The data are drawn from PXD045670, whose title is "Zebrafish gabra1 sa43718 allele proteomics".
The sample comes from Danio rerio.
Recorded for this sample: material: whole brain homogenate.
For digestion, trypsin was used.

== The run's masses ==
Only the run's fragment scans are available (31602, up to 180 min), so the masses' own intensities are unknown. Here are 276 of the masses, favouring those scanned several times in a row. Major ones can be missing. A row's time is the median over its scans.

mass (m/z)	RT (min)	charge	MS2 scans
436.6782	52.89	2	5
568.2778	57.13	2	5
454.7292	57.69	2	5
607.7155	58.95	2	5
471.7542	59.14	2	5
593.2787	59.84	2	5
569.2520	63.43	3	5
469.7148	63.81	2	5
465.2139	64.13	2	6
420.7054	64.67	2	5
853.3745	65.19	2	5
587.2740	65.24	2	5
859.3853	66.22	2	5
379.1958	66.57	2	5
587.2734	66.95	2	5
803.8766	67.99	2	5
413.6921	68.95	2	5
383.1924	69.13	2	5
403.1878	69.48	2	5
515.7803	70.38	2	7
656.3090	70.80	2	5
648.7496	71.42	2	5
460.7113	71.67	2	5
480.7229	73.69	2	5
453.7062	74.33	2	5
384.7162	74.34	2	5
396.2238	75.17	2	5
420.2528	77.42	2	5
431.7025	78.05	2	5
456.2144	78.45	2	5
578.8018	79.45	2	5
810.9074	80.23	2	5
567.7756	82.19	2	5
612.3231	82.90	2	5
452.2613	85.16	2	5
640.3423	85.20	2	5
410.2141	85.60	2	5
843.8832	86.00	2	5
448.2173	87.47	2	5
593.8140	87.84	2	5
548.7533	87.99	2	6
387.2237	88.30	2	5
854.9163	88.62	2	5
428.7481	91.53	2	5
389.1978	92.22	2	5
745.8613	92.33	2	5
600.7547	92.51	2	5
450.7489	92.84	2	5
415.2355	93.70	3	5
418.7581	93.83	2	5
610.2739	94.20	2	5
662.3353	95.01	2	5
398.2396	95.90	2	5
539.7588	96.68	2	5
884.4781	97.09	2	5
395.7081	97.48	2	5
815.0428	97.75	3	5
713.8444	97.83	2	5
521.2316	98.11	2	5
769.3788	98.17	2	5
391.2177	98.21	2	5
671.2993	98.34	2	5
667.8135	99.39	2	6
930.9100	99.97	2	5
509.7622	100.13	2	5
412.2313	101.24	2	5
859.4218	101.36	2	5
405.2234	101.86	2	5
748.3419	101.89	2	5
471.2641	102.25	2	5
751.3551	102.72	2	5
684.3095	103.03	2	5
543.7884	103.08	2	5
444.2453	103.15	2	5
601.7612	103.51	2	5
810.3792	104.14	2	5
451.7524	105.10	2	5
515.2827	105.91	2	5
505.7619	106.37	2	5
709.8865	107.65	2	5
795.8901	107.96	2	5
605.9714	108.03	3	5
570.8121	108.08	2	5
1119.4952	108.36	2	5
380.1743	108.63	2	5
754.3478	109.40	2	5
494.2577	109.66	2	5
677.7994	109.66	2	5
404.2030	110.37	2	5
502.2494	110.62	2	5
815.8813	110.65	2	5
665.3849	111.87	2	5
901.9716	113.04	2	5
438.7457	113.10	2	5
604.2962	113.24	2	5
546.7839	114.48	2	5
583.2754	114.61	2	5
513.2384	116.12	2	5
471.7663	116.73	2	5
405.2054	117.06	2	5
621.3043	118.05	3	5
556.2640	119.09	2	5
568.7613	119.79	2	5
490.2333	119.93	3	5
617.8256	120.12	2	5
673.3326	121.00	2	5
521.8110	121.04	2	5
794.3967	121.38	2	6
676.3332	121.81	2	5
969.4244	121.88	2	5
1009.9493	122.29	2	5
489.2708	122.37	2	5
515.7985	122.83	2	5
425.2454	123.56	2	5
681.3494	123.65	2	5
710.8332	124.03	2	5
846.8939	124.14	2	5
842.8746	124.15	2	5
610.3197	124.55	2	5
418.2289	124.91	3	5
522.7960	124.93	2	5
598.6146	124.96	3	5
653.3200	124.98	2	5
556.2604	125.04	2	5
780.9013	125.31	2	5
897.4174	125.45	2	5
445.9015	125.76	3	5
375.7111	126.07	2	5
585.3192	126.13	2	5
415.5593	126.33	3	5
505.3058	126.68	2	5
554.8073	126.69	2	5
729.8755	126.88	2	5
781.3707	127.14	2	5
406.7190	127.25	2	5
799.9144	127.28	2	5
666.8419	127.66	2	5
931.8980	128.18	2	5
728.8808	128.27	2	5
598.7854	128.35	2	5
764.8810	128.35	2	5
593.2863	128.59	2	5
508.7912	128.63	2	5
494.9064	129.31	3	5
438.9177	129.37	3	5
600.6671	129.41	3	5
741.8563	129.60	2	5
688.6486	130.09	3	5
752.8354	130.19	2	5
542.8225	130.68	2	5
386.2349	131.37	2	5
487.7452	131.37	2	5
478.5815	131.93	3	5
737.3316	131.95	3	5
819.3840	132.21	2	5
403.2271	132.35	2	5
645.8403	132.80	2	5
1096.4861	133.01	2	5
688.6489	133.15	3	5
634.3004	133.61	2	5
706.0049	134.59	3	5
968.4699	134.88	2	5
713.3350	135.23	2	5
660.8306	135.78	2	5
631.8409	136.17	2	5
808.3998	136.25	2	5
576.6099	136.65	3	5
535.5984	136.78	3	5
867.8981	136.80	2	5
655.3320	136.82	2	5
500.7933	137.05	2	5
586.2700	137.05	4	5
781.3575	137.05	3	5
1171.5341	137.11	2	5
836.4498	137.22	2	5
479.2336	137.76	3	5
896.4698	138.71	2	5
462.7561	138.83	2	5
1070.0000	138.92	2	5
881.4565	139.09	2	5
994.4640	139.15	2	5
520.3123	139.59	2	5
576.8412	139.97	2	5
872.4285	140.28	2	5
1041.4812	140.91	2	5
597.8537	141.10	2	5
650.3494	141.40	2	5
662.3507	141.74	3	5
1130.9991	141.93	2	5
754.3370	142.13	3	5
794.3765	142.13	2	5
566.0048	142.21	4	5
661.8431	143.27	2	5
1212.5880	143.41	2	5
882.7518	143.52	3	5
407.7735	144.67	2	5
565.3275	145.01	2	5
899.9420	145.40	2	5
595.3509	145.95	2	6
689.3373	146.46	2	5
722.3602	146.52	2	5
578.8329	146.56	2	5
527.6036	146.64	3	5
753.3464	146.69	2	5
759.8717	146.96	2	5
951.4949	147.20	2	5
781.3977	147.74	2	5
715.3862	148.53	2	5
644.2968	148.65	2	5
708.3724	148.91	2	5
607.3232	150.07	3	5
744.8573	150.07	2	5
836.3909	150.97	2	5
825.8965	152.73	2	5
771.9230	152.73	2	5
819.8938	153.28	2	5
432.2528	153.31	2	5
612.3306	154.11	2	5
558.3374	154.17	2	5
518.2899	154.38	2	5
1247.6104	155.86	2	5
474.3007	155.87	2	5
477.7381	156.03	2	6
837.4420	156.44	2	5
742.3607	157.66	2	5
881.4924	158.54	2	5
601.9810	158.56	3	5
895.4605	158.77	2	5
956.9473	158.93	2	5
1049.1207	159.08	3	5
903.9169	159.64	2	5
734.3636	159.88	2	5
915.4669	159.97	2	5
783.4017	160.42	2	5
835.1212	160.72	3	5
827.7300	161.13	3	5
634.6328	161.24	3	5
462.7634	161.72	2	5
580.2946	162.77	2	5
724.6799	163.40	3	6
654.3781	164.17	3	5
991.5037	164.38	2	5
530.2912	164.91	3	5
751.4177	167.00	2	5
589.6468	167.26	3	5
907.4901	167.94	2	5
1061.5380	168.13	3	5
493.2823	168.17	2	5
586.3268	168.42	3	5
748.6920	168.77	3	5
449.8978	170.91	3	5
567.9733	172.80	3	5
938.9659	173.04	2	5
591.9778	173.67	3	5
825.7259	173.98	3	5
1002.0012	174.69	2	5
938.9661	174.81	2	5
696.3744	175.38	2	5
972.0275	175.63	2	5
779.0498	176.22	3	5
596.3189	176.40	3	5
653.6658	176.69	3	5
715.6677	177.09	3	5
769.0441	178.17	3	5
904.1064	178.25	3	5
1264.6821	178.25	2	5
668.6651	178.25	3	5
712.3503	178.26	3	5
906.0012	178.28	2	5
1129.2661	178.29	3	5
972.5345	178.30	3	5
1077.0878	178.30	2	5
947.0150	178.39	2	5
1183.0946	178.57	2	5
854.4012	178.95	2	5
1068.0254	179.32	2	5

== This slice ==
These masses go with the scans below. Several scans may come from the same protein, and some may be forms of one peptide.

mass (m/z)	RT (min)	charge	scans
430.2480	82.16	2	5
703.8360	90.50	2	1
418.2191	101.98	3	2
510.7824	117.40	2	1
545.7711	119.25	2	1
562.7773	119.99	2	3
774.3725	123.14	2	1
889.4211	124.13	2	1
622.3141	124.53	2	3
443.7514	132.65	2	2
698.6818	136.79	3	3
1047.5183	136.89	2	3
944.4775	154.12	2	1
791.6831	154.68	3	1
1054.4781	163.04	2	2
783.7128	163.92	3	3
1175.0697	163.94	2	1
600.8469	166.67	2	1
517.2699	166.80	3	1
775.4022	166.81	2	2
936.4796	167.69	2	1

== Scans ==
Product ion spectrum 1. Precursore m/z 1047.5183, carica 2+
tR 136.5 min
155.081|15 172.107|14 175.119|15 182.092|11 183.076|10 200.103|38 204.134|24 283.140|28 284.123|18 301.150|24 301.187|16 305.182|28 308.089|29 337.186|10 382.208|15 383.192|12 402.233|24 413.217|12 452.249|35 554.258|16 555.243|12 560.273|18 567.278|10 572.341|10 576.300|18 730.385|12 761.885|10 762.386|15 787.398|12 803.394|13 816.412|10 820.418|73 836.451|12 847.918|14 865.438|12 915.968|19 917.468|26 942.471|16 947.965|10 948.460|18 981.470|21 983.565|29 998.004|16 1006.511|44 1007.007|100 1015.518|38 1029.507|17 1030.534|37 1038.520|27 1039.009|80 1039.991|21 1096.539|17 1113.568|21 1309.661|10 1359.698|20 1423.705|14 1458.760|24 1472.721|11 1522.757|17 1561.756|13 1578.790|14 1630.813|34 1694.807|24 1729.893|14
Assignments: 204.134 = y2 +GK, 305.182 = y3 +T, 452.249 = y4 +F, 567.278 = y5 +D, 981.470 = y9, 1309.661 = y12 +TAR, 1423.705 = y13 +N, 1522.757 = y14 +V, 761.885 = y14++, 1694.807 = y16 +GD, 847.918 = y16++, 947.965 = y18++ +TV, 200.103 = b2 +QA, 301.150 = b3 +T, 1113.568 = b11, 820.418 = y8-CH4SO, 917.468 = y9-CH4SO, 1359.698 = y13-CH4SO, 1458.760 = y14-CH4SO, 1630.813 = y16-CH4SO, 1729.893 = y17-CH4SO, 915.968 = y18-CH4SO++, 182.092 = b2-H2O, 183.076 = b2-NH3, 283.140 = b3-H2O, 284.123 = b3-NH3, 382.208 = b4-H2O, 383.192 = b4-NH3, 554.258 = b6-H2O, 555.243 = b6-NH3, 1096.539 = b11-NH3, 1578.790 = b16-CH4SO, 172.107 = a2, 1015.518 = precursor-CH4SO++, 1038.520 = precursor-H2O++, 1039.009 = precursor-NH3++, 155.081 = internal PG, 762.386 = y14++ isotope, 948.460 = y18++ isotope
Proposed sequence: QATVGDVNTARPGM[+15.9949]LDFTGK
Confidence: confident
Other contenders: none found
Source protein: Acyl-CoA-binding protein (dbi, Q6P5L2)

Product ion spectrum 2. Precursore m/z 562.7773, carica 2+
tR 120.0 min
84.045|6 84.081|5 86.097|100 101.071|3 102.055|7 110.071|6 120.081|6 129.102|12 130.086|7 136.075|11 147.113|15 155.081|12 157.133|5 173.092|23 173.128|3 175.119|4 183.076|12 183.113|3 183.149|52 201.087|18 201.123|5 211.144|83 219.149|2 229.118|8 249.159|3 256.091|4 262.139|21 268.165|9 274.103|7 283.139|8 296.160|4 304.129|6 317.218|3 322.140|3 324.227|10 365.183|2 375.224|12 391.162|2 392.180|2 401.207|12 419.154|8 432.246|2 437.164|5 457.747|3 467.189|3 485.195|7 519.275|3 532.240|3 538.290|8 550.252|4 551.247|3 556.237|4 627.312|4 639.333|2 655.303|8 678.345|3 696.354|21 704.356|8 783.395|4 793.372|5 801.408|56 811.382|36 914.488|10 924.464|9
Assignments: 147.113 = y1 +K, 262.139 = y2 +D, 375.224 = y3 +I, 538.290 = y4 +Y, 639.333 = y5 +T, 696.354 = y6 +G, 811.382 = y7 +D, 924.464 = y8 +I, 201.087 = b2 +EA, 129.102 = y1-H2O, 130.086 = y1-NH3, 678.345 = y6-H2O, 793.372 = y7-H2O, 183.076 = b2-H2O, 296.160 = b3-H2O, 102.055 = a1, 173.092 = a2, 201.123 = internal ID-CO, 229.118 = internal ID, 256.091 = internal DGT-H2O, 274.103 = internal DGT, 304.129 = internal GTY-H2O, 322.140 = internal GTY, 392.180 = internal YID, 437.164 = internal DGTY, 84.045 = immonium E-H2O, 84.081 = immonium K-NH3, 86.097 = immonium L/I, 136.075 = immonium Y
Proposed sequence: EAIDGTYIDK
Confidence: confident
Other contenders: none found
Source protein: Small ribosomal subunit protein uS17 (rps11b, A0A8M9QE68)

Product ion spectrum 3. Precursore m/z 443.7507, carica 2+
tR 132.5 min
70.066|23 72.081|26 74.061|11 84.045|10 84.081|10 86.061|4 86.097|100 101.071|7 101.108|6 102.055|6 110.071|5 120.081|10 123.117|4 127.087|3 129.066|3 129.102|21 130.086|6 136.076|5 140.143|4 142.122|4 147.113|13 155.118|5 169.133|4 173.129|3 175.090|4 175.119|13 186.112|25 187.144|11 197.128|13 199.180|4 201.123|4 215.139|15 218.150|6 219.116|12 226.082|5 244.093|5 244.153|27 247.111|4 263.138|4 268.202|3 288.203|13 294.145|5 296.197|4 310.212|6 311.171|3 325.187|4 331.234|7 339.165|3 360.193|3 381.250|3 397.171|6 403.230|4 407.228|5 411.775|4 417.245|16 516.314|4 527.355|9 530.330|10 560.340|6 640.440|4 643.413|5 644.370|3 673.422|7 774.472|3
Assignments: 175.119 = y1 +R, 288.203 = y2 +I, 417.245 = y3 +E, 530.330 = y4 +I, 643.413 = y5 +L, 244.093 = b2 +EN, 226.082 = b2-H2O, 339.165 = b3-H2O, 102.055 = a1, 84.045 = immonium E-H2O, 86.097 = immonium L/I
Proposed sequence: ENLIEIR
Confidence: possible
Other contenders: QDLIEIR, unlikely
Source protein: Uncharacterized protein tulp1b (tulp1b, A0AC58JWS1), if the peptide is right

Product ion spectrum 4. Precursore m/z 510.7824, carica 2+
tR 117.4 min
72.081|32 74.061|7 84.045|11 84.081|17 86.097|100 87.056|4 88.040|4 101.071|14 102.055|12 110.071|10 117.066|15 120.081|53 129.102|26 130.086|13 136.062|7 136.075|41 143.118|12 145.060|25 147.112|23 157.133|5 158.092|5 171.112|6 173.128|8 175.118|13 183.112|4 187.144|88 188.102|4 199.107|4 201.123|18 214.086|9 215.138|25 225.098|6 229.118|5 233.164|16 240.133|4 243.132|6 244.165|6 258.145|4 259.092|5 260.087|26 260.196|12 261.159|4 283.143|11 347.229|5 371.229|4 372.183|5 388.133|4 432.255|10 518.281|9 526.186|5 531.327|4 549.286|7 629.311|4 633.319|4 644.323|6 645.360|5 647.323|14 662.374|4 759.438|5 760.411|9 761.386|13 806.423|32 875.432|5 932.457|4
Assignments: 147.112 = y1 +K, 347.229 = y3 +TV, 549.286 = y5 +SD, 662.374 = y6 +L, 806.423 = y8 +GS, 215.138 = b2 +TL, 129.102 = y1-H2O, 130.086 = y1-NH3, 74.061 = a1, 187.144 = a2, 244.165 = a3, 240.133 = internal LGS-H2O, 258.145 = internal LGS, 371.229 = internal LGSL, 72.081 = immonium V, 84.081 = immonium K-NH3, 86.097 = immonium L/I, 88.040 = immonium D
Proposed sequence: TLGSLSDTVK
Confidence: confident
Other contenders: none found
Source protein: Mitochondrial import inner membrane translocase subunit TIM44 (timm44, Q5BLH8)
Apparently also in the isolation window: SGDLEEELK [z=2] - 145.060 = b2, 260.087 = b3, 260.196 = y2, 518.281 = y4, 647.323 = y5, 760.411 = y6, 875.432 = y7, 932.457 = y8

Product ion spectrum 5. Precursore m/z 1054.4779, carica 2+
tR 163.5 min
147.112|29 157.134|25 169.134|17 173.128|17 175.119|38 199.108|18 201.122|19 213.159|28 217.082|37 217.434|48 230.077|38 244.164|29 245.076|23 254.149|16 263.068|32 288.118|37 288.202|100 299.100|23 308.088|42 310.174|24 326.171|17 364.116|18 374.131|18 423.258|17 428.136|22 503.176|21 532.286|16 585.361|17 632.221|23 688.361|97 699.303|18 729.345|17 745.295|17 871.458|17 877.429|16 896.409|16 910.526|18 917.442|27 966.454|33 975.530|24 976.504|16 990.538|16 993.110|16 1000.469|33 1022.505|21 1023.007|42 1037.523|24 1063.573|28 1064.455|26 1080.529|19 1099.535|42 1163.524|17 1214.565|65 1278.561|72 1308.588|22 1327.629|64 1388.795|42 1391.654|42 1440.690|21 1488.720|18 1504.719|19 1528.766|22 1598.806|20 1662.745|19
Assignments: 175.119 = y1 +R, 288.202 = y2 +L, 688.361 = y6, 917.442 = y8 +ND, 1064.455 = y9 +M[+15.9949], 1163.524 = y10 +V, 1278.561 = y11 +D, 1391.654 = y12 +I, 1504.719 = y13 +L, 896.409 = y16++ +EAS, 230.077 = b2 +ND, 1000.469 = y9-CH4SO, 1099.535 = y10-CH4SO, 1214.565 = y11-CH4SO, 1598.806 = y15-CH4SO, 299.100 = b3-H2O, 428.136 = b4-H2O, 699.303 = b7-H2O, 288.118 = internal SEA
Proposed sequence: NDSEASLIDVM[+15.9949]NDGVEDLR
Confidence: confident
Other contenders: none found
Source protein: Glutathione S-transferase (gstp1.2, Q9DDU5)

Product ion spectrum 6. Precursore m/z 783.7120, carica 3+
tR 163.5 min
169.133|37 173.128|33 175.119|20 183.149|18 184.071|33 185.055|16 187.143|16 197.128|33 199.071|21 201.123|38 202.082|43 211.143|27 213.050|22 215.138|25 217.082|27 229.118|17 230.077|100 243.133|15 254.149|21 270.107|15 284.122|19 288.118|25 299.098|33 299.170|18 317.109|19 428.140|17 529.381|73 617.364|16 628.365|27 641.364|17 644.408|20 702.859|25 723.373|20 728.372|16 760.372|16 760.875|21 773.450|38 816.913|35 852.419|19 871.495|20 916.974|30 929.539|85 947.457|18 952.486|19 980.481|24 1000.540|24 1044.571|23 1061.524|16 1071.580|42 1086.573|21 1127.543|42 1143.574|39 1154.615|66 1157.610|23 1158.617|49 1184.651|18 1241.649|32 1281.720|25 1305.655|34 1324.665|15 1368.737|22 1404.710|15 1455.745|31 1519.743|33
Relative to scan 5, this peptide measures about 241.17 Da heavier. Recurring here: that scan's b2. Moved by the same mass: that scan's y2 to 529.381 (y4 here), y6 to 929.539 (y8 here), y8 to 1158.617 (y10 here), y9 to 1305.655 (y11 here), y10 to 1404.710 (y12 here).
Assignments: 529.381 = y4, 644.408 = y5 +D, 773.450 = y6 +E, 929.539 = y8 +GV, 1044.571 = y9 +D, 1158.617 = y10 +N, 1305.655 = y11 +M[+15.9949], 1404.710 = y12 +V, 702.859 = y12++, 1519.743 = y13 +D, 760.372 = y13++, 816.913 = y14++ +I, 916.974 = y16++ +SL, 952.486 = y17++ +A, 230.077 = b2 +ND, 317.109 = b3 +S, 1241.649 = y11-CH4SO, 1455.745 = y13-CH4SO, 728.372 = y13-CH4SO++, 213.050 = b2-NH3, 299.098 = b3-H2O, 428.140 = b4-H2O, 202.082 = a2, 173.128 = internal SL-CO, 199.071 = internal SE-H2O, 201.123 = internal SL, 217.082 = internal SE, 229.118 = internal ID, 270.107 = internal SEA-H2O, 288.118 = internal SEA, 760.875 = y13++ isotope
Proposed sequence: NDSEASLIDVM[+15.9949]NDGVEDLRLK
Confidence: confident
Other contenders: none found
Source protein: Glutathione S-transferase (gstp1.2, Q9DDU5)

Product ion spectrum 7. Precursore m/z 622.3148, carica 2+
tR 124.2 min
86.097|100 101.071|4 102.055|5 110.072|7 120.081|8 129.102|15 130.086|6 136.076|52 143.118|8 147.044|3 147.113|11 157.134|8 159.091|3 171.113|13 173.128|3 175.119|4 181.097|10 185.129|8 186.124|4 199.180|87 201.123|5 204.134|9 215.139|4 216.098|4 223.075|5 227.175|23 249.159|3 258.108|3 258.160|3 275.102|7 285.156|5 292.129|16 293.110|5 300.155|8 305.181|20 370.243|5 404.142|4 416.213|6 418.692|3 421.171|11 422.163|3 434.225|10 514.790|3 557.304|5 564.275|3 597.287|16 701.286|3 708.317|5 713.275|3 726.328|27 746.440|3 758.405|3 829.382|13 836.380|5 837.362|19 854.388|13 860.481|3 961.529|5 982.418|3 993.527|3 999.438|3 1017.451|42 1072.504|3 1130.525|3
Assignments: 147.113 = y1 +K, 204.134 = y2 +G, 305.181 = y3 +T, 434.225 = y4 +E, 597.287 = y5 +Y, 726.328 = y6 +E, 854.388 = y7 +Q, 1017.451 = y8 +Y, 1130.525 = y9 +I, 227.175 = b2 +LI, 129.102 = y1-H2O, 130.086 = y1-NH3, 186.124 = y2-H2O, 416.213 = y4-H2O, 708.317 = y6-H2O, 836.380 = y7-H2O, 837.362 = y7-NH3, 418.692 = y7-H2O++, 999.438 = y8-H2O, 199.180 = a2, 258.108 = internal QE, 292.129 = internal YQ, 421.171 = internal YQE, 86.097 = immonium L/I, 101.071 = immonium Q, 102.055 = immonium E, 136.076 = immonium Y
Proposed sequence: LIYQEYETGK
Confidence: confident
Other contenders: none found
Source protein: Glutathione S-transferase (gstp1.2, Q9DDU5)

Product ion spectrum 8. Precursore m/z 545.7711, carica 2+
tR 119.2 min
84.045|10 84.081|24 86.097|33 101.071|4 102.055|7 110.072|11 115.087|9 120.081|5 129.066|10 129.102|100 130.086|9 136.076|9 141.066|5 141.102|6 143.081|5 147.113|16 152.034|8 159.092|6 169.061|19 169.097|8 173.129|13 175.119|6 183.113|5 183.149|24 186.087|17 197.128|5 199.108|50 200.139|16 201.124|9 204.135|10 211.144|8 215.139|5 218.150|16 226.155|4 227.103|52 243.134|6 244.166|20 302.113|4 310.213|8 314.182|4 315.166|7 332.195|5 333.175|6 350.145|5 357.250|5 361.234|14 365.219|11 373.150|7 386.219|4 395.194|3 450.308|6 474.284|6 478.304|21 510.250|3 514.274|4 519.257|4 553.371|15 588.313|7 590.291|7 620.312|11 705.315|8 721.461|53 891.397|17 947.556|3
Assignments: 147.113 = y1 +K, 218.150 = y2 +A, 333.175 = y3 +D, 519.257 = y4 +W, 590.291 = y5 +A, 705.315 = y6 +D, 891.397 = y7 +W, 510.250 = y8++ +K, 200.139 = b2 +AK, 386.219 = b3 +W, 129.102 = y1-H2O, 130.086 = y1-NH3, 201.124 = y2-NH3, 315.166 = y3-H2O, 183.113 = b2-NH3, 84.081 = immonium K-NH3, 159.092 = immonium W
Proposed sequence: AKWDAWDAK
Confidence: confident
Other contenders: none found
Source protein: Acyl-CoA-binding protein (dbi, Q6P5L2)
Apparently also in the isolation window: AAPEPAPVLPK [z=2] - 143.081 = b2, 244.166 = y2, 357.250 = y3, 553.371 = y5, 721.461 = y7, 947.556 = y9

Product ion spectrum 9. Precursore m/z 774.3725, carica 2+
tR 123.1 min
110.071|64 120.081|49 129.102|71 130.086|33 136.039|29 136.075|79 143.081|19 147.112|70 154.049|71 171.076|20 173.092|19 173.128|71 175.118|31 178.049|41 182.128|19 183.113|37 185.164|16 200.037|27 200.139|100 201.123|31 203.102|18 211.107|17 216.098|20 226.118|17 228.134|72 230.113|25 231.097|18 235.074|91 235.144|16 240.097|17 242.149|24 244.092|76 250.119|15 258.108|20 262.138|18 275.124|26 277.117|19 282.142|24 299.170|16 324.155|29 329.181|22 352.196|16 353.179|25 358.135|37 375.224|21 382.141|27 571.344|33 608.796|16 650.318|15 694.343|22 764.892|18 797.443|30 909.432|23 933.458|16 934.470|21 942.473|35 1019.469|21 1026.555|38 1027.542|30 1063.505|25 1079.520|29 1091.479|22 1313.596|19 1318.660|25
Assignments: 147.112 = y1 +K, 262.138 = y2 +D, 375.224 = y3 +L, 571.344 = y5 +PV, 228.134 = b2 +NL, 329.181 = b3 +T, 129.102 = y1-H2O, 130.086 = y1-NH3, 211.107 = b2-NH3, 200.139 = a2
Proposed sequence: NLTQEDM[+15.9949]EPVLDK
Confidence: probable
Other contenders: none found
Source protein: SRP receptor subunit alpha (srpra, E7EZW6)

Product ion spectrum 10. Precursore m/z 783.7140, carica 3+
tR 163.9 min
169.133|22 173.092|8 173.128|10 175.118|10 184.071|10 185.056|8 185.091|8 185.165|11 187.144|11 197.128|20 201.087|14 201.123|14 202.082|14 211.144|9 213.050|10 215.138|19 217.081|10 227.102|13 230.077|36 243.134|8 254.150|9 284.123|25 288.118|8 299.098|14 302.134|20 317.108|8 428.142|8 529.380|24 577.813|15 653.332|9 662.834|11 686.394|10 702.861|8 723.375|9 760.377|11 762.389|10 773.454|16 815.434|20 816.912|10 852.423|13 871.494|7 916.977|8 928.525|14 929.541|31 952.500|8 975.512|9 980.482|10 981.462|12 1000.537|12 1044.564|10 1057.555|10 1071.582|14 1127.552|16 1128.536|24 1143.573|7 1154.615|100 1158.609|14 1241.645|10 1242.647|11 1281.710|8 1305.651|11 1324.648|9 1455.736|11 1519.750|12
Same precursor as scan 6 and at about the same time. The peaks in common include that scan's y10, y11, y12++, y13, y13++, y14++, y16++ and y17++.
Assignments: 529.380 = y4, 773.454 = y6 +ED, 929.541 = y8 +GV, 1044.564 = y9 +D, 1158.609 = y10 +N, 1305.651 = y11 +M[+15.9949], 653.332 = y11++, 702.861 = y12++ +V, 1519.750 = y13 +D, 760.377 = y13++, 816.912 = y14++ +I, 916.977 = y16++ +SL, 952.500 = y17++ +A, 230.077 = b2 +ND, 317.108 = b3 +S, 1241.645 = y11-CH4SO, 1455.736 = y13-CH4SO, 213.050 = b2-NH3, 299.098 = b3-H2O, 428.142 = b4-H2O, 202.082 = a2, 288.118 = internal SEA, 1242.647 = y11-CH4SO isotope
Proposed sequence: NDSEASLIDVM[+15.9949]NDGVEDLRLK
Confidence: confident
Other contenders: none found
Source protein: Glutathione S-transferase (gstp1.2, Q9DDU5)

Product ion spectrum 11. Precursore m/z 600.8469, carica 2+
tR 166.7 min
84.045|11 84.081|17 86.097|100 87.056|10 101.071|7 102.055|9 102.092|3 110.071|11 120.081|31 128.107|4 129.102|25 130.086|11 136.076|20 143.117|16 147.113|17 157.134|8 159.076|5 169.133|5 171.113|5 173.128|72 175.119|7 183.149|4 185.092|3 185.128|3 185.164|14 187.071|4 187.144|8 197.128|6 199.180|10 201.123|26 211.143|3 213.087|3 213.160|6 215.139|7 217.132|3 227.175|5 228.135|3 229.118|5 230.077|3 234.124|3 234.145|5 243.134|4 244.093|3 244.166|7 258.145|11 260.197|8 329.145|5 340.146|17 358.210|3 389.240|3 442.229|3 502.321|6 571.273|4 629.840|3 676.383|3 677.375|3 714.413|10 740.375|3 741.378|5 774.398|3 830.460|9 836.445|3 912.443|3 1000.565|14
Assignments: 147.113 = y1 +K, 260.197 = y2 +I, 389.240 = y3 +E, 502.321 = y4 +L, 830.460 = y7 +NDV, 1000.565 = y9 +GI, 201.123 = b2 +SI, 258.145 = b3 +G, 129.102 = y1-H2O, 130.086 = y1-NH3, 173.128 = a2, 143.117 = internal IG-CO, 171.113 = internal IG, 185.164 = internal VL-CO, 213.160 = internal VL, 215.139 = internal LE-CO, 228.135 = internal IN, 230.077 = internal ND, 243.134 = internal LE, 329.145 = internal NDV, 442.229 = internal INDV, 84.045 = immonium E-H2O, 84.081 = immonium K-NH3, 86.097 = immonium L/I, 87.056 = immonium N, 102.055 = immonium E
Proposed sequence: SIGINDVLEIK
Confidence: confident
Other contenders: none found
Source protein: Cleavage and polyadenylation specificity factor subunit 6 (cpsf6, Q6NWC6)

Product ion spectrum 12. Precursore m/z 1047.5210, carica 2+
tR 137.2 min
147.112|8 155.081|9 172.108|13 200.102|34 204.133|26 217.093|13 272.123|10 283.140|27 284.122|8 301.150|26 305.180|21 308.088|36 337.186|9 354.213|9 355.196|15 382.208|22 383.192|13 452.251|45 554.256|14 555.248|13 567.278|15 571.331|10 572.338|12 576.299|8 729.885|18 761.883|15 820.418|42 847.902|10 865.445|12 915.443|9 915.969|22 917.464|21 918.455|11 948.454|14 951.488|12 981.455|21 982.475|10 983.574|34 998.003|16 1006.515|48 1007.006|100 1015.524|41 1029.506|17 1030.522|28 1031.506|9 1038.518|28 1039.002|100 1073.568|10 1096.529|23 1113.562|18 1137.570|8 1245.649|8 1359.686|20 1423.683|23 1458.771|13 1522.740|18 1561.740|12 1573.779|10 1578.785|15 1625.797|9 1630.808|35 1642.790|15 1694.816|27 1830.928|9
Same precursor as scan 1. Shared peaks include that scan's y4, y5, y9, y13, y14, y14++, y16 and y16++.
Assignments: 147.112 = y1 +K, 204.133 = y2 +G, 305.180 = y3 +T, 452.251 = y4 +F, 567.278 = y5 +D, 981.455 = y9, 1137.570 = y10 +R, 1423.683 = y13 +NTA, 1522.740 = y14 +V, 761.883 = y14++, 1694.816 = y16 +GD, 847.902 = y16++, 200.102 = b2 +QA, 301.150 = b3 +T, 1113.562 = b11, 1642.790 = b16, 820.418 = y8-CH4SO, 917.464 = y9-CH4SO, 1073.568 = y10-CH4SO, 1245.649 = y12-CH4SO, 1458.771 = y14-CH4SO, 729.885 = y14-CH4SO++, 1630.808 = y16-CH4SO, 1830.928 = y18-CH4SO, 283.140 = b3-H2O, 284.122 = b3-NH3, 382.208 = b4-H2O, 383.192 = b4-NH3, 554.256 = b6-H2O, 555.248 = b6-NH3, 1096.529 = b11-NH3, 1578.785 = b16-CH4SO, 172.108 = a2, 1038.518 = precursor-H2O++, 1039.002 = precursor-NH3++, 155.081 = internal PG, 272.123 = internal VGD
Proposed sequence: QATVGDVNTARPGM[+15.9949]LDFTGK
Confidence: confident
Other contenders: none found
Source protein: Acyl-CoA-binding protein (dbi, Q6P5L2)

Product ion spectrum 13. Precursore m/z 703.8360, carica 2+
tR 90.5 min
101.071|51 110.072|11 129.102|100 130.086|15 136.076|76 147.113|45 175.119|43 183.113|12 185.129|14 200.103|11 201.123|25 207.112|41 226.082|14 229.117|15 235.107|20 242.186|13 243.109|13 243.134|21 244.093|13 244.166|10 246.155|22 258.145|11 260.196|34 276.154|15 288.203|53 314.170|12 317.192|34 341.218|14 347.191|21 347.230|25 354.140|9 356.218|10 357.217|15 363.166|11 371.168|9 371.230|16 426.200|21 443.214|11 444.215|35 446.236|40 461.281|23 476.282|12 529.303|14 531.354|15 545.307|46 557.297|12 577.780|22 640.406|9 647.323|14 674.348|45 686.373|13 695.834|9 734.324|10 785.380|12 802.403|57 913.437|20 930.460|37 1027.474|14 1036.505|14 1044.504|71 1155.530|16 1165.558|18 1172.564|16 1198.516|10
Assignments: 175.119 = y1 +R, 246.155 = y2 +A, 317.192 = y3 +A, 446.236 = y4 +E, 545.307 = y5 +V, 674.348 = y6 +E, 802.403 = y7 +Q, 930.460 = y8 +Q, 1044.504 = y9 +N, 1172.564 = y10 +Q, 235.107 = b2 +YA, 363.166 = b3 +Q, 785.380 = y7-NH3, 913.437 = y8-NH3, 1027.474 = y9-NH3, 1155.530 = y10-NH3, 577.780 = y10-H2O++, 207.112 = a2, 200.103 = internal AQ, 201.123 = internal EV-CO, 229.117 = internal EV, 243.109 = internal QN, 371.168 = internal QNQ, 101.071 = immonium Q, 136.076 = immonium Y
Proposed sequence: YAQNQQEVEAAR
Confidence: confident
Other contenders: none found
Source protein: UBX domain-containing protein 4 (ubxn4, Q6P267)

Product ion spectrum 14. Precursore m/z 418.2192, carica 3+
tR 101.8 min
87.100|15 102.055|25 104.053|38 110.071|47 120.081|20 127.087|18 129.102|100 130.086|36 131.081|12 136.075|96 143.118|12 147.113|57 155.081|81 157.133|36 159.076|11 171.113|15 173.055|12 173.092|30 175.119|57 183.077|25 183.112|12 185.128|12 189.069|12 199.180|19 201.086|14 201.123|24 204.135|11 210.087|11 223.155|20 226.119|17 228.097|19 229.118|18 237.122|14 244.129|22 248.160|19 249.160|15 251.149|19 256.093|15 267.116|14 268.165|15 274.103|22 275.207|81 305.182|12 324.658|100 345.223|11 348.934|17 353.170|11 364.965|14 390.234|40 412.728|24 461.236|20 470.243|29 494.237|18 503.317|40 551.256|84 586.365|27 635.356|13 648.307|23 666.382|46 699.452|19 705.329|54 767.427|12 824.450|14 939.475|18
Against scan 2, this peptide measures about 128.10 Da heavier. Recurring here: scan 2's b2 and y1. Shifted by that mass: that scan's y2 to 390.234 (y3 here), y3 to 503.317 (y4 here), y4 to 666.382 (y5 here), y5 to 767.427 (y6 here), y6 to 824.450 (y7 here).
Assignments: 147.113 = y1 +K, 275.207 = y2 +K, 390.234 = y3 +D, 503.317 = y4 +I, 666.382 = y5 +Y, 767.427 = y6 +T, 824.450 = y7 +G, 412.728 = y7++, 939.475 = y8 +D, 470.243 = y8++, 201.086 = b2 +EA, 129.102 = y1-H2O, 130.086 = y1-NH3, 461.236 = y8-H2O++, 183.077 = b2-H2O, 102.055 = a1, 173.092 = a2, 256.093 = internal DGT-H2O, 274.103 = internal DGT, 136.075 = immonium Y
Proposed sequence: EAIDGTYIDKK
Confidence: confident
Other contenders: none found
Source protein: Small ribosomal subunit protein uS17 (rps11b, A0A8M9QE68)

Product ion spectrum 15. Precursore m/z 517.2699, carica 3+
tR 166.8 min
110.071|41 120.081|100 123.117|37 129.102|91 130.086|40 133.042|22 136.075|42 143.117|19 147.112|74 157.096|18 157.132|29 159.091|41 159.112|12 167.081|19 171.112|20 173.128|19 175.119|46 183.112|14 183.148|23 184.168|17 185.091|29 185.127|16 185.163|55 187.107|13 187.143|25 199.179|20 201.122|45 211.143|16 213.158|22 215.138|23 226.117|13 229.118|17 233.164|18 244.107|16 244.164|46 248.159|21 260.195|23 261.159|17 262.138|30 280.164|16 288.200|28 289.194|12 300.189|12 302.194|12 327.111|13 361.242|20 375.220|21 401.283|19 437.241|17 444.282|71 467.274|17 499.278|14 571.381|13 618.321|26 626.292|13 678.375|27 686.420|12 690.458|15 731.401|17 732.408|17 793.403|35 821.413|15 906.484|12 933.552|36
Assignments: 147.112 = y1 +K, 260.195 = y2 +L, 444.282 = y4 +PS, 678.375 = y6 +SF, 793.403 = y7 +D, 906.484 = y8 +L, 213.158 = b2 +VL, 300.189 = b3 +S, 129.102 = y1-H2O, 130.086 = y1-NH3, 626.292 = b6-H2O, 185.163 = a2, 120.081 = immonium F, 133.042 = immonium C(cam)
Proposed sequence: VLSPSC[+57.0215]LDSFPSLK
Confidence: confident
Other contenders: none found
Source protein: Glutathione S-transferase (gstp1.2, Q9DDU5)

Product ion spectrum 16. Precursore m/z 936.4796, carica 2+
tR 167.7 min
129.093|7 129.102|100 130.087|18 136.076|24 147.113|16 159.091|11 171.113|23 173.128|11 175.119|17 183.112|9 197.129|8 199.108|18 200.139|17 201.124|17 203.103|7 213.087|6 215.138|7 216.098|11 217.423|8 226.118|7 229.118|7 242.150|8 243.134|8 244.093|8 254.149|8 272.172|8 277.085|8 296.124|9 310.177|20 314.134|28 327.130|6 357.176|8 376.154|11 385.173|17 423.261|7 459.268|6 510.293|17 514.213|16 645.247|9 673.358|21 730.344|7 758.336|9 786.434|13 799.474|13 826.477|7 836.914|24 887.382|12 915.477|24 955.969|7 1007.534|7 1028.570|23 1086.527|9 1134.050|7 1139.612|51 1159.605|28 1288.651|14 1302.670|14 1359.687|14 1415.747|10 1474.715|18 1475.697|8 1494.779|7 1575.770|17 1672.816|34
Assignments: 147.113 = y1 +K, 310.177 = y2 +Y, 423.261 = y3 +L, 510.293 = y4 +S, 673.358 = y5 +Y, 786.434 = y6 +I, 915.477 = y7 +E, 1028.570 = y8 +L, 1159.605 = y9 +M, 1288.651 = y10 +E, 1359.687 = y11 +A, 1474.715 = y12 +D, 1575.770 = y13 +T, 1672.816 = y14 +P, 836.914 = y14++, 200.139 = b2 +AK, 1086.527 = b10, 129.102 = y1-H2O, 130.087 = y1-NH3, 183.112 = b2-NH3, 296.124 = internal PTD-H2O, 314.134 = internal PTD, 385.173 = internal PTDA, 514.213 = internal PTDAE, 136.076 = immonium Y
Proposed sequence: AKPTDAEMLEIYSLYK
Confidence: confident
Other contenders: none found
Source protein: Acyl-CoA-binding protein (dbi, Q6P5L2)

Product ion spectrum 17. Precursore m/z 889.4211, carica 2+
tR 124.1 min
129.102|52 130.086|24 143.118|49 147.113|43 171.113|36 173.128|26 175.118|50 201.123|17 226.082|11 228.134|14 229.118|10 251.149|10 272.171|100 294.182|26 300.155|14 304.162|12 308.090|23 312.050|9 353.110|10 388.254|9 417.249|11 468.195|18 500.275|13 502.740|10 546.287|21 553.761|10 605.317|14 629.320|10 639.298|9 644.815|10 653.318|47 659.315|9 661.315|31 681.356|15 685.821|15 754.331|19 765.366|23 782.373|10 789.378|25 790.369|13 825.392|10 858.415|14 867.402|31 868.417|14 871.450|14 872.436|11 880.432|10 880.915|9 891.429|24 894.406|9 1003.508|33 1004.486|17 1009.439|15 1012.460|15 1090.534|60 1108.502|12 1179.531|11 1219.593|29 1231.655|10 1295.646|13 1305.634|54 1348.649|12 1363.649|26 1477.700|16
Assignments: 175.118 = y1 +R, 304.162 = y2 +E, 417.249 = y3 +I, 546.287 = y4 +E, 661.315 = y5 +D, 789.378 = y6 +Q, 1003.508 = y8 +LT, 1090.534 = y9 +S, 1219.593 = y10 +E, 1363.649 = y12 +GS, 1477.700 = y13 +N, 171.113 = b2 +AV, 300.155 = b3 +E, 644.815 = y11-H2O++, 143.118 = a2
Proposed sequence: AVENGSESLTQDEIER picked at isotope +1
Confidence: confident
Other contenders: none found
Source protein: SRP receptor subunit alpha (srpra, E7EZW6)

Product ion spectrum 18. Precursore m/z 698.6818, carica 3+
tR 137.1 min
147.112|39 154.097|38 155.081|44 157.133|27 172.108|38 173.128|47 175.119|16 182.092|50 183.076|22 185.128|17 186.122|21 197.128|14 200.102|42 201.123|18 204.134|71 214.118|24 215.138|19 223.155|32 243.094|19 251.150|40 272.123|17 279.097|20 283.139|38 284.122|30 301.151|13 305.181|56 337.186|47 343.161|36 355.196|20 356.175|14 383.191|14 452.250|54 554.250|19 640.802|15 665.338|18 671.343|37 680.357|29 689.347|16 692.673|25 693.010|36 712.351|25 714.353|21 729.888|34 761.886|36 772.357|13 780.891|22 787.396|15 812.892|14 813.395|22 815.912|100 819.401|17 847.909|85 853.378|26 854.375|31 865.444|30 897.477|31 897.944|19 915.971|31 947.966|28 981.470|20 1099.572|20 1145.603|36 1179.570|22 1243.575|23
The same neutral mass as scan 1, at another charge. Recurring here: scan 1's b3, y2, y3, y4, y9, y14++, y16++ and y18++.
Assignments: 147.112 = y1 +K, 204.134 = y2 +G, 305.181 = y3 +T, 452.250 = y4 +F, 680.357 = y6 +LD, 981.470 = y9 +PGM[+15.9949], 712.351 = y13++, 761.886 = y14++ +V, 819.401 = y15++ +D, 847.909 = y16++ +G, 947.966 = y18++ +TV, 200.102 = b2 +QA, 301.151 = b3 +T, 186.122 = y2-H2O, 729.888 = y14-CH4SO++, 787.396 = y15-CH4SO++, 815.912 = y16-CH4SO++, 915.971 = y18-CH4SO++, 182.092 = b2-H2O, 183.076 = b2-NH3, 283.139 = b3-H2O, 284.122 = b3-NH3, 383.191 = b4-NH3, 554.250 = b6-H2O, 812.892 = b16-H2O++, 172.108 = a2, 692.673 = precursor-H2O+++, 693.010 = precursor-NH3+++, 155.081 = internal PG, 173.128 = internal TV-CO, 201.123 = internal TV, 214.118 = internal VN, 272.123 = internal VGD, 813.395 = b16-H2O++ isotope
Proposed sequence: QATVGDVNTARPGM[+15.9949]LDFTGK
Confidence: confident
Other contenders: none found
Source protein: Acyl-CoA-binding protein (dbi, Q6P5L2)

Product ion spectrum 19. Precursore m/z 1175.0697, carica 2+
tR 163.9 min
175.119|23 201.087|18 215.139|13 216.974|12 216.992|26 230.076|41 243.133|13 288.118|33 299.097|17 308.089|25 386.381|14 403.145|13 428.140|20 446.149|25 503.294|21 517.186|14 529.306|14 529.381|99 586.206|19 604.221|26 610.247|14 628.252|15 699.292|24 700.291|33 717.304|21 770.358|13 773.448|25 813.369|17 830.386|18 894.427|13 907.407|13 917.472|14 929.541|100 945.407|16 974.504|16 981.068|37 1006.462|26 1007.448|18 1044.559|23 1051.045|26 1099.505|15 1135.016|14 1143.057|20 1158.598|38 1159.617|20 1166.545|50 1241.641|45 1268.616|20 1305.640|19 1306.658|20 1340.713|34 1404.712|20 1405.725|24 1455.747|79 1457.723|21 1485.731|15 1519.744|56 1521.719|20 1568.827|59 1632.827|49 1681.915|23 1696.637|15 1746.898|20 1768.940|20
Same neutral mass as scan 10, in a different charge state and at about the same time. Recurring here: that scan's b2, y4, y6, y8, y9, y10, y11 and y13.
Assignments: 529.381 = y4, 773.448 = y6 +ED, 929.541 = y8 +GV, 1044.559 = y9 +D, 1158.598 = y10 +N, 1305.640 = y11 +M[+15.9949], 1404.712 = y12 +V, 1519.744 = y13 +D, 1632.827 = y14 +I, 230.076 = b2 +ND, 446.149 = b4 +SE, 517.186 = b5 +A, 604.221 = b6 +S, 717.304 = b7 +L, 830.386 = b8 +I, 945.407 = b9 +D, 1241.641 = y11-CH4SO, 1340.713 = y12-CH4SO, 1455.747 = y13-CH4SO, 1568.827 = y14-CH4SO, 1681.915 = y15-CH4SO, 1768.940 = y16-CH4SO, 299.097 = b3-H2O, 428.140 = b4-H2O, 586.206 = b6-H2O, 699.292 = b7-H2O, 813.369 = b8-NH3, 1143.057 = precursor-CH4SO++, 1166.545 = precursor-NH3++, 201.087 = internal EA, 288.118 = internal SEA, 403.145 = internal DSEA, 1405.725 = y12 isotope
Proposed sequence: NDSEASLIDVM[+15.9949]NDGVEDLRLK
Confidence: confident
Other contenders: none found
Source protein: Glutathione S-transferase (gstp1.2, Q9DDU5)

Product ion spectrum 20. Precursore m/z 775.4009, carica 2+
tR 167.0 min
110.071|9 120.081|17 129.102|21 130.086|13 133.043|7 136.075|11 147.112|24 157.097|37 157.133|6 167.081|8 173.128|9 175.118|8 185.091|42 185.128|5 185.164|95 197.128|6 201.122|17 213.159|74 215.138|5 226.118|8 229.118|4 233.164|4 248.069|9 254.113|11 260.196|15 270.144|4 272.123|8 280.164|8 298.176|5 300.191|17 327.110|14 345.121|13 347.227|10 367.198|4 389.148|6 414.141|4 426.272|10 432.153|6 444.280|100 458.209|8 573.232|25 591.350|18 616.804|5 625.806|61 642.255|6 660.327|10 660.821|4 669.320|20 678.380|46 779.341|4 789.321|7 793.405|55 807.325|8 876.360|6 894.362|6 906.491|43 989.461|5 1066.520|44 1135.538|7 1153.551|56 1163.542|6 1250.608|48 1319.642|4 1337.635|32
Same neutral mass as scan 15, at another charge and at about the same time. The peaks in common include scan 15's b2, b3, y1, y2, y4, y6, y7 and y8.
Assignments: 147.112 = y1 +K, 260.196 = y2 +L, 347.227 = y3 +S, 444.280 = y4 +P, 591.350 = y5 +F, 678.380 = y6 +S, 793.405 = y7 +D, 906.491 = y8 +L, 1066.520 = y9 +C[+57.0215], 1153.551 = y10 +S, 1250.608 = y11 +P, 625.806 = y11++, 1337.635 = y12 +S, 669.320 = y12++, 213.159 = b2 +VL, 300.191 = b3 +S, 129.102 = y1-H2O, 130.086 = y1-NH3, 426.272 = y4-H2O, 1135.538 = y10-H2O, 616.804 = y11-H2O++, 185.164 = a2, 157.097 = internal SP-CO, 167.081 = internal SP-H2O, 173.128 = internal LS-CO, 185.091 = internal SP, 201.122 = internal LS, 229.118 = internal LD, 248.069 = internal SC[+57.0215], 254.113 = internal SPS-H2O, 272.123 = internal SPS, 280.164 = internal LSP-H2O, 298.176 = internal LSP, 327.110 = internal PSC[+57.0215]-H2O, 345.121 = internal PSC[+57.0215], 389.148 = internal C[+57.0215]LD, 432.153 = internal SPSC[+57.0215], 458.209 = internal PSC[+57.0215]L, 573.232 = internal PSC[+57.0215]LD, 120.081 = immonium F, 133.043 = immonium C(cam)
Proposed sequence: VLSPSC[+57.0215]LDSFPSLK
Confidence: confident
Other contenders: none found
Source protein: Glutathione S-transferase (gstp1.2, Q9DDU5)

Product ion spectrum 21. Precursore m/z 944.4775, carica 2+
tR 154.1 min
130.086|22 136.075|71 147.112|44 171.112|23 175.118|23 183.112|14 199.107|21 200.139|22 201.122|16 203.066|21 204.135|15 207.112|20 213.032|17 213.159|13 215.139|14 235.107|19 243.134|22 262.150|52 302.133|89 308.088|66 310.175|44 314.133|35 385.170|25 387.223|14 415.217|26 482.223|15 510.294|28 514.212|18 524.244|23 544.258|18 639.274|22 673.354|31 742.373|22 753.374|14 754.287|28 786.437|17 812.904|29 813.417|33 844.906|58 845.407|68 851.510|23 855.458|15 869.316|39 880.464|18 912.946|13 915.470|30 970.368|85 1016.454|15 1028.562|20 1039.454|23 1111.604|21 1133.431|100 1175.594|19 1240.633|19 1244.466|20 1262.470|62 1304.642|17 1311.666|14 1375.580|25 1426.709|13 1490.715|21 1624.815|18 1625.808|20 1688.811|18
Against scan 16, the neutral mass is about 16.00 Da heavier. Recurring here: that scan's b2, y1, y2, y4, y5, y6 and y8. Shifted by that mass, divided by the ion's charge: scan 16's y9 to 1175.594, y10 to 1304.642, y12 to 1490.715, y14 to 1688.811, y14++ to 844.906.
Assignments: 147.112 = y1 +K, 310.175 = y2 +Y, 510.294 = y4 +SL, 673.354 = y5 +Y, 786.437 = y6 +I, 1028.562 = y8 +LE, 1175.594 = y9 +M[+15.9949], 1304.642 = y10 +E, 1490.715 = y12 +DA, 1688.811 = y14 +PT, 844.906 = y14++, 200.139 = b2 +AK, 130.086 = y1-NH3, 1111.604 = y9-CH4SO, 1426.709 = y12-CH4SO, 1624.815 = y14-CH4SO, 812.904 = y14-CH4SO++, 183.112 = b2-NH3, 314.133 = internal PTD, 385.170 = internal PTDA, 514.212 = internal PTDAE, 136.075 = immonium Y, 845.407 = y14++ isotope, 1625.808 = y14-CH4SO isotope
Proposed sequence: AKPTDAEM[+15.9949]LEIYSLYK
Confidence: confident
Other contenders: none found
Source protein: Acyl-CoA-binding protein (dbi, Q6P5L2)

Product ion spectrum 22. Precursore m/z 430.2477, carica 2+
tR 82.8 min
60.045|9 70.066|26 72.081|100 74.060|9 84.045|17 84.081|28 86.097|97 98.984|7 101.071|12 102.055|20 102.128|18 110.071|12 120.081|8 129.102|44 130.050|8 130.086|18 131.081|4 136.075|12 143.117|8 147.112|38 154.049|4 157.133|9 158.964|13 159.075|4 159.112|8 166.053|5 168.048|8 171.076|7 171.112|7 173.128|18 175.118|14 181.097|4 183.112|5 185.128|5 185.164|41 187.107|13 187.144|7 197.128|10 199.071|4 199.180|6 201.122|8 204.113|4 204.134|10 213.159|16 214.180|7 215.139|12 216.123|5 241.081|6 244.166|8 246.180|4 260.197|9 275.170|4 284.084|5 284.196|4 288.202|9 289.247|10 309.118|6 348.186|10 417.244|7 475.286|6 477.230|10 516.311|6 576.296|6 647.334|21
Assignments: 147.112 = y1 +K, 204.134 = y2 +G, 348.186 = y4 +GS, 477.230 = y5 +E, 576.296 = y6 +V, 647.334 = y7 +A, 213.159 = b2 +VL, 284.196 = b3 +A, 129.102 = y1-H2O, 130.086 = y1-NH3, 187.107 = y2-NH3, 185.164 = a2, 143.117 = internal AV-CO, 157.133 = internal LA-CO, 171.112 = internal AV, 185.128 = internal LA, 60.045 = immonium S, 72.081 = immonium V, 84.045 = immonium E-H2O, 84.081 = immonium K-NH3, 86.097 = immonium L/I, 102.055 = immonium E
Proposed sequence: VLAVEGSGK
Confidence: confident
Other contenders: none found
Source protein: Small ribosomal subunit protein uS17 (rps11b, A0A8M9QE68)

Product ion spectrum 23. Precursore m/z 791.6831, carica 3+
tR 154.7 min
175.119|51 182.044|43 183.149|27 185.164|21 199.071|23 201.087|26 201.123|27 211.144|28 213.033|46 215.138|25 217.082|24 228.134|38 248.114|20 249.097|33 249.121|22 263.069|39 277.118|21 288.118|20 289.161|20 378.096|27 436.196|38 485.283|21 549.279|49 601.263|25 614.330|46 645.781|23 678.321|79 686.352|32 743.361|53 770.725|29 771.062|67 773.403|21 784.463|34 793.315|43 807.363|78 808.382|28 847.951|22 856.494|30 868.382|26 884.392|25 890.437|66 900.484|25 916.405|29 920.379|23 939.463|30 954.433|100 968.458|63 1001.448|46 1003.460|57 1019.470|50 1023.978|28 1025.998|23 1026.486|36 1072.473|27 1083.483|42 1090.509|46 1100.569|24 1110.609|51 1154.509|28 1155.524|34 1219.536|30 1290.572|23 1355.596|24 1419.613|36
Assignments: 175.119 = y1 +R, 289.161 = y2 +N, 436.196 = y3 +M[+15.9949], 549.279 = y4 +I, 678.321 = y5 +E, 807.363 = y6 +E, 954.433 = y7 +F, 1083.483 = y8 +E, 1154.509 = y9 +A, 263.069 = b2 +DM[+15.9949], 378.096 = b3 +D, 793.315 = b7, 1003.460 = b9 +PL, 1219.536 = b11 +SE, 1290.572 = b12 +A, 645.781 = b12++, 1419.613 = b13 +E, 485.283 = y4-CH4SO, 890.437 = y7-CH4SO, 1090.509 = y9-CH4SO, 199.071 = b2-CH4SO, 1026.486 = b10-CH4SO, 1072.473 = b10-H2O, 1155.524 = b11-CH4SO, 601.263 = b11-H2O++, 1355.596 = b13-CH4SO, 288.118 = internal SEA
Proposed sequence: DM[+15.9949]DASRTPLSEAEFEEIM[+15.9949]NR
Confidence: confident
Other contenders: none found
Source protein: Cleavage and polyadenylation specificity factor subunit 6 (cpsf6, Q6NWC6)

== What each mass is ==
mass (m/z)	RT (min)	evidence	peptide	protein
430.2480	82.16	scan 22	VLAVEGSGK	rps11b
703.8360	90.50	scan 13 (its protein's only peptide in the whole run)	YAQNQQEVEAAR	ubxn4 (rests on one peptide)
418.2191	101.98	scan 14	EAIDGTYIDKK	rps11b
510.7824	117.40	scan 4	TLGSLSDTVK	timm44
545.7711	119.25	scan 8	AKWDAWDAK	dbi
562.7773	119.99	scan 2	EAIDGTYIDK	rps11b
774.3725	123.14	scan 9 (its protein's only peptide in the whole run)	NLTQEDM[+15.9949]EPVLDK	srpra (rests on one peptide)
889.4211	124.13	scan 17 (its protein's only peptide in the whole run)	AVENGSESLTQDEIER picked at isotope +1	srpra (rests on one peptide)
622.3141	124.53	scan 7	LIYQEYETGK	gstp1.2
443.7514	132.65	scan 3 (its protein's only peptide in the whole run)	ENLIEIR (uncertain)	tulp1b, if the peptide is right (rests on one peptide)
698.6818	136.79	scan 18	QATVGDVNTARPGM[+15.9949]LDFTGK	dbi
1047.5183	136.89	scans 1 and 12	QATVGDVNTARPGM[+15.9949]LDFTGK	dbi
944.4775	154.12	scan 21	AKPTDAEM[+15.9949]LEIYSLYK	dbi
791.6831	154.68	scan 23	DM[+15.9949]DASRTPLSEAEFEEIM[+15.9949]NR	cpsf6
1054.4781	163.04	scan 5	NDSEASLIDVM[+15.9949]NDGVEDLR	gstp1.2
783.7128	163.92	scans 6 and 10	NDSEASLIDVM[+15.9949]NDGVEDLRLK	gstp1.2
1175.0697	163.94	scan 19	NDSEASLIDVM[+15.9949]NDGVEDLRLK	gstp1.2
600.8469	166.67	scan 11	SIGINDVLEIK	cpsf6
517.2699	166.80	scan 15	VLSPSC[+57.0215]LDSFPSLK	gstp1.2
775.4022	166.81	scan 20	VLSPSC[+57.0215]LDSFPSLK	gstp1.2
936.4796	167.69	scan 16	AKPTDAEMLEIYSLYK	dbi

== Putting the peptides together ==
- Scans 1, 8, 12, 16, 18 and 21: 3 peptides of Acyl-CoA-binding protein (dbi, Q6P5L2). These scans cover residues 18-62 of its 87 residues.
- Scans 2, 14 and 22: 3 peptides of Small ribosomal subunit protein uS17 (rps11b, A0A8M9QE68). These scans cover residues 23-31 and 50-60 of its 173 residues.
- Scans 5, 6, 7, 10, 15, 19 and 20: 4 peptides of Glutathione S-transferase (gstp1.2, Q9DDU5). These scans cover residues 83-103, 107-116 and 163-176 of its 208 residues.
- Scans 9 and 17: 2 peptides of SRP receptor subunit alpha (srpra, E7EZW6). These scans cover residues 196-211 and 344-356 of its 650 residues.
- Scans 11 and 23: 2 peptides of Cleavage and polyadenylation specificity factor subunit 6 (cpsf6, Q6NWC6). These scans cover residues 103-113 and 394-413 of its 545 residues.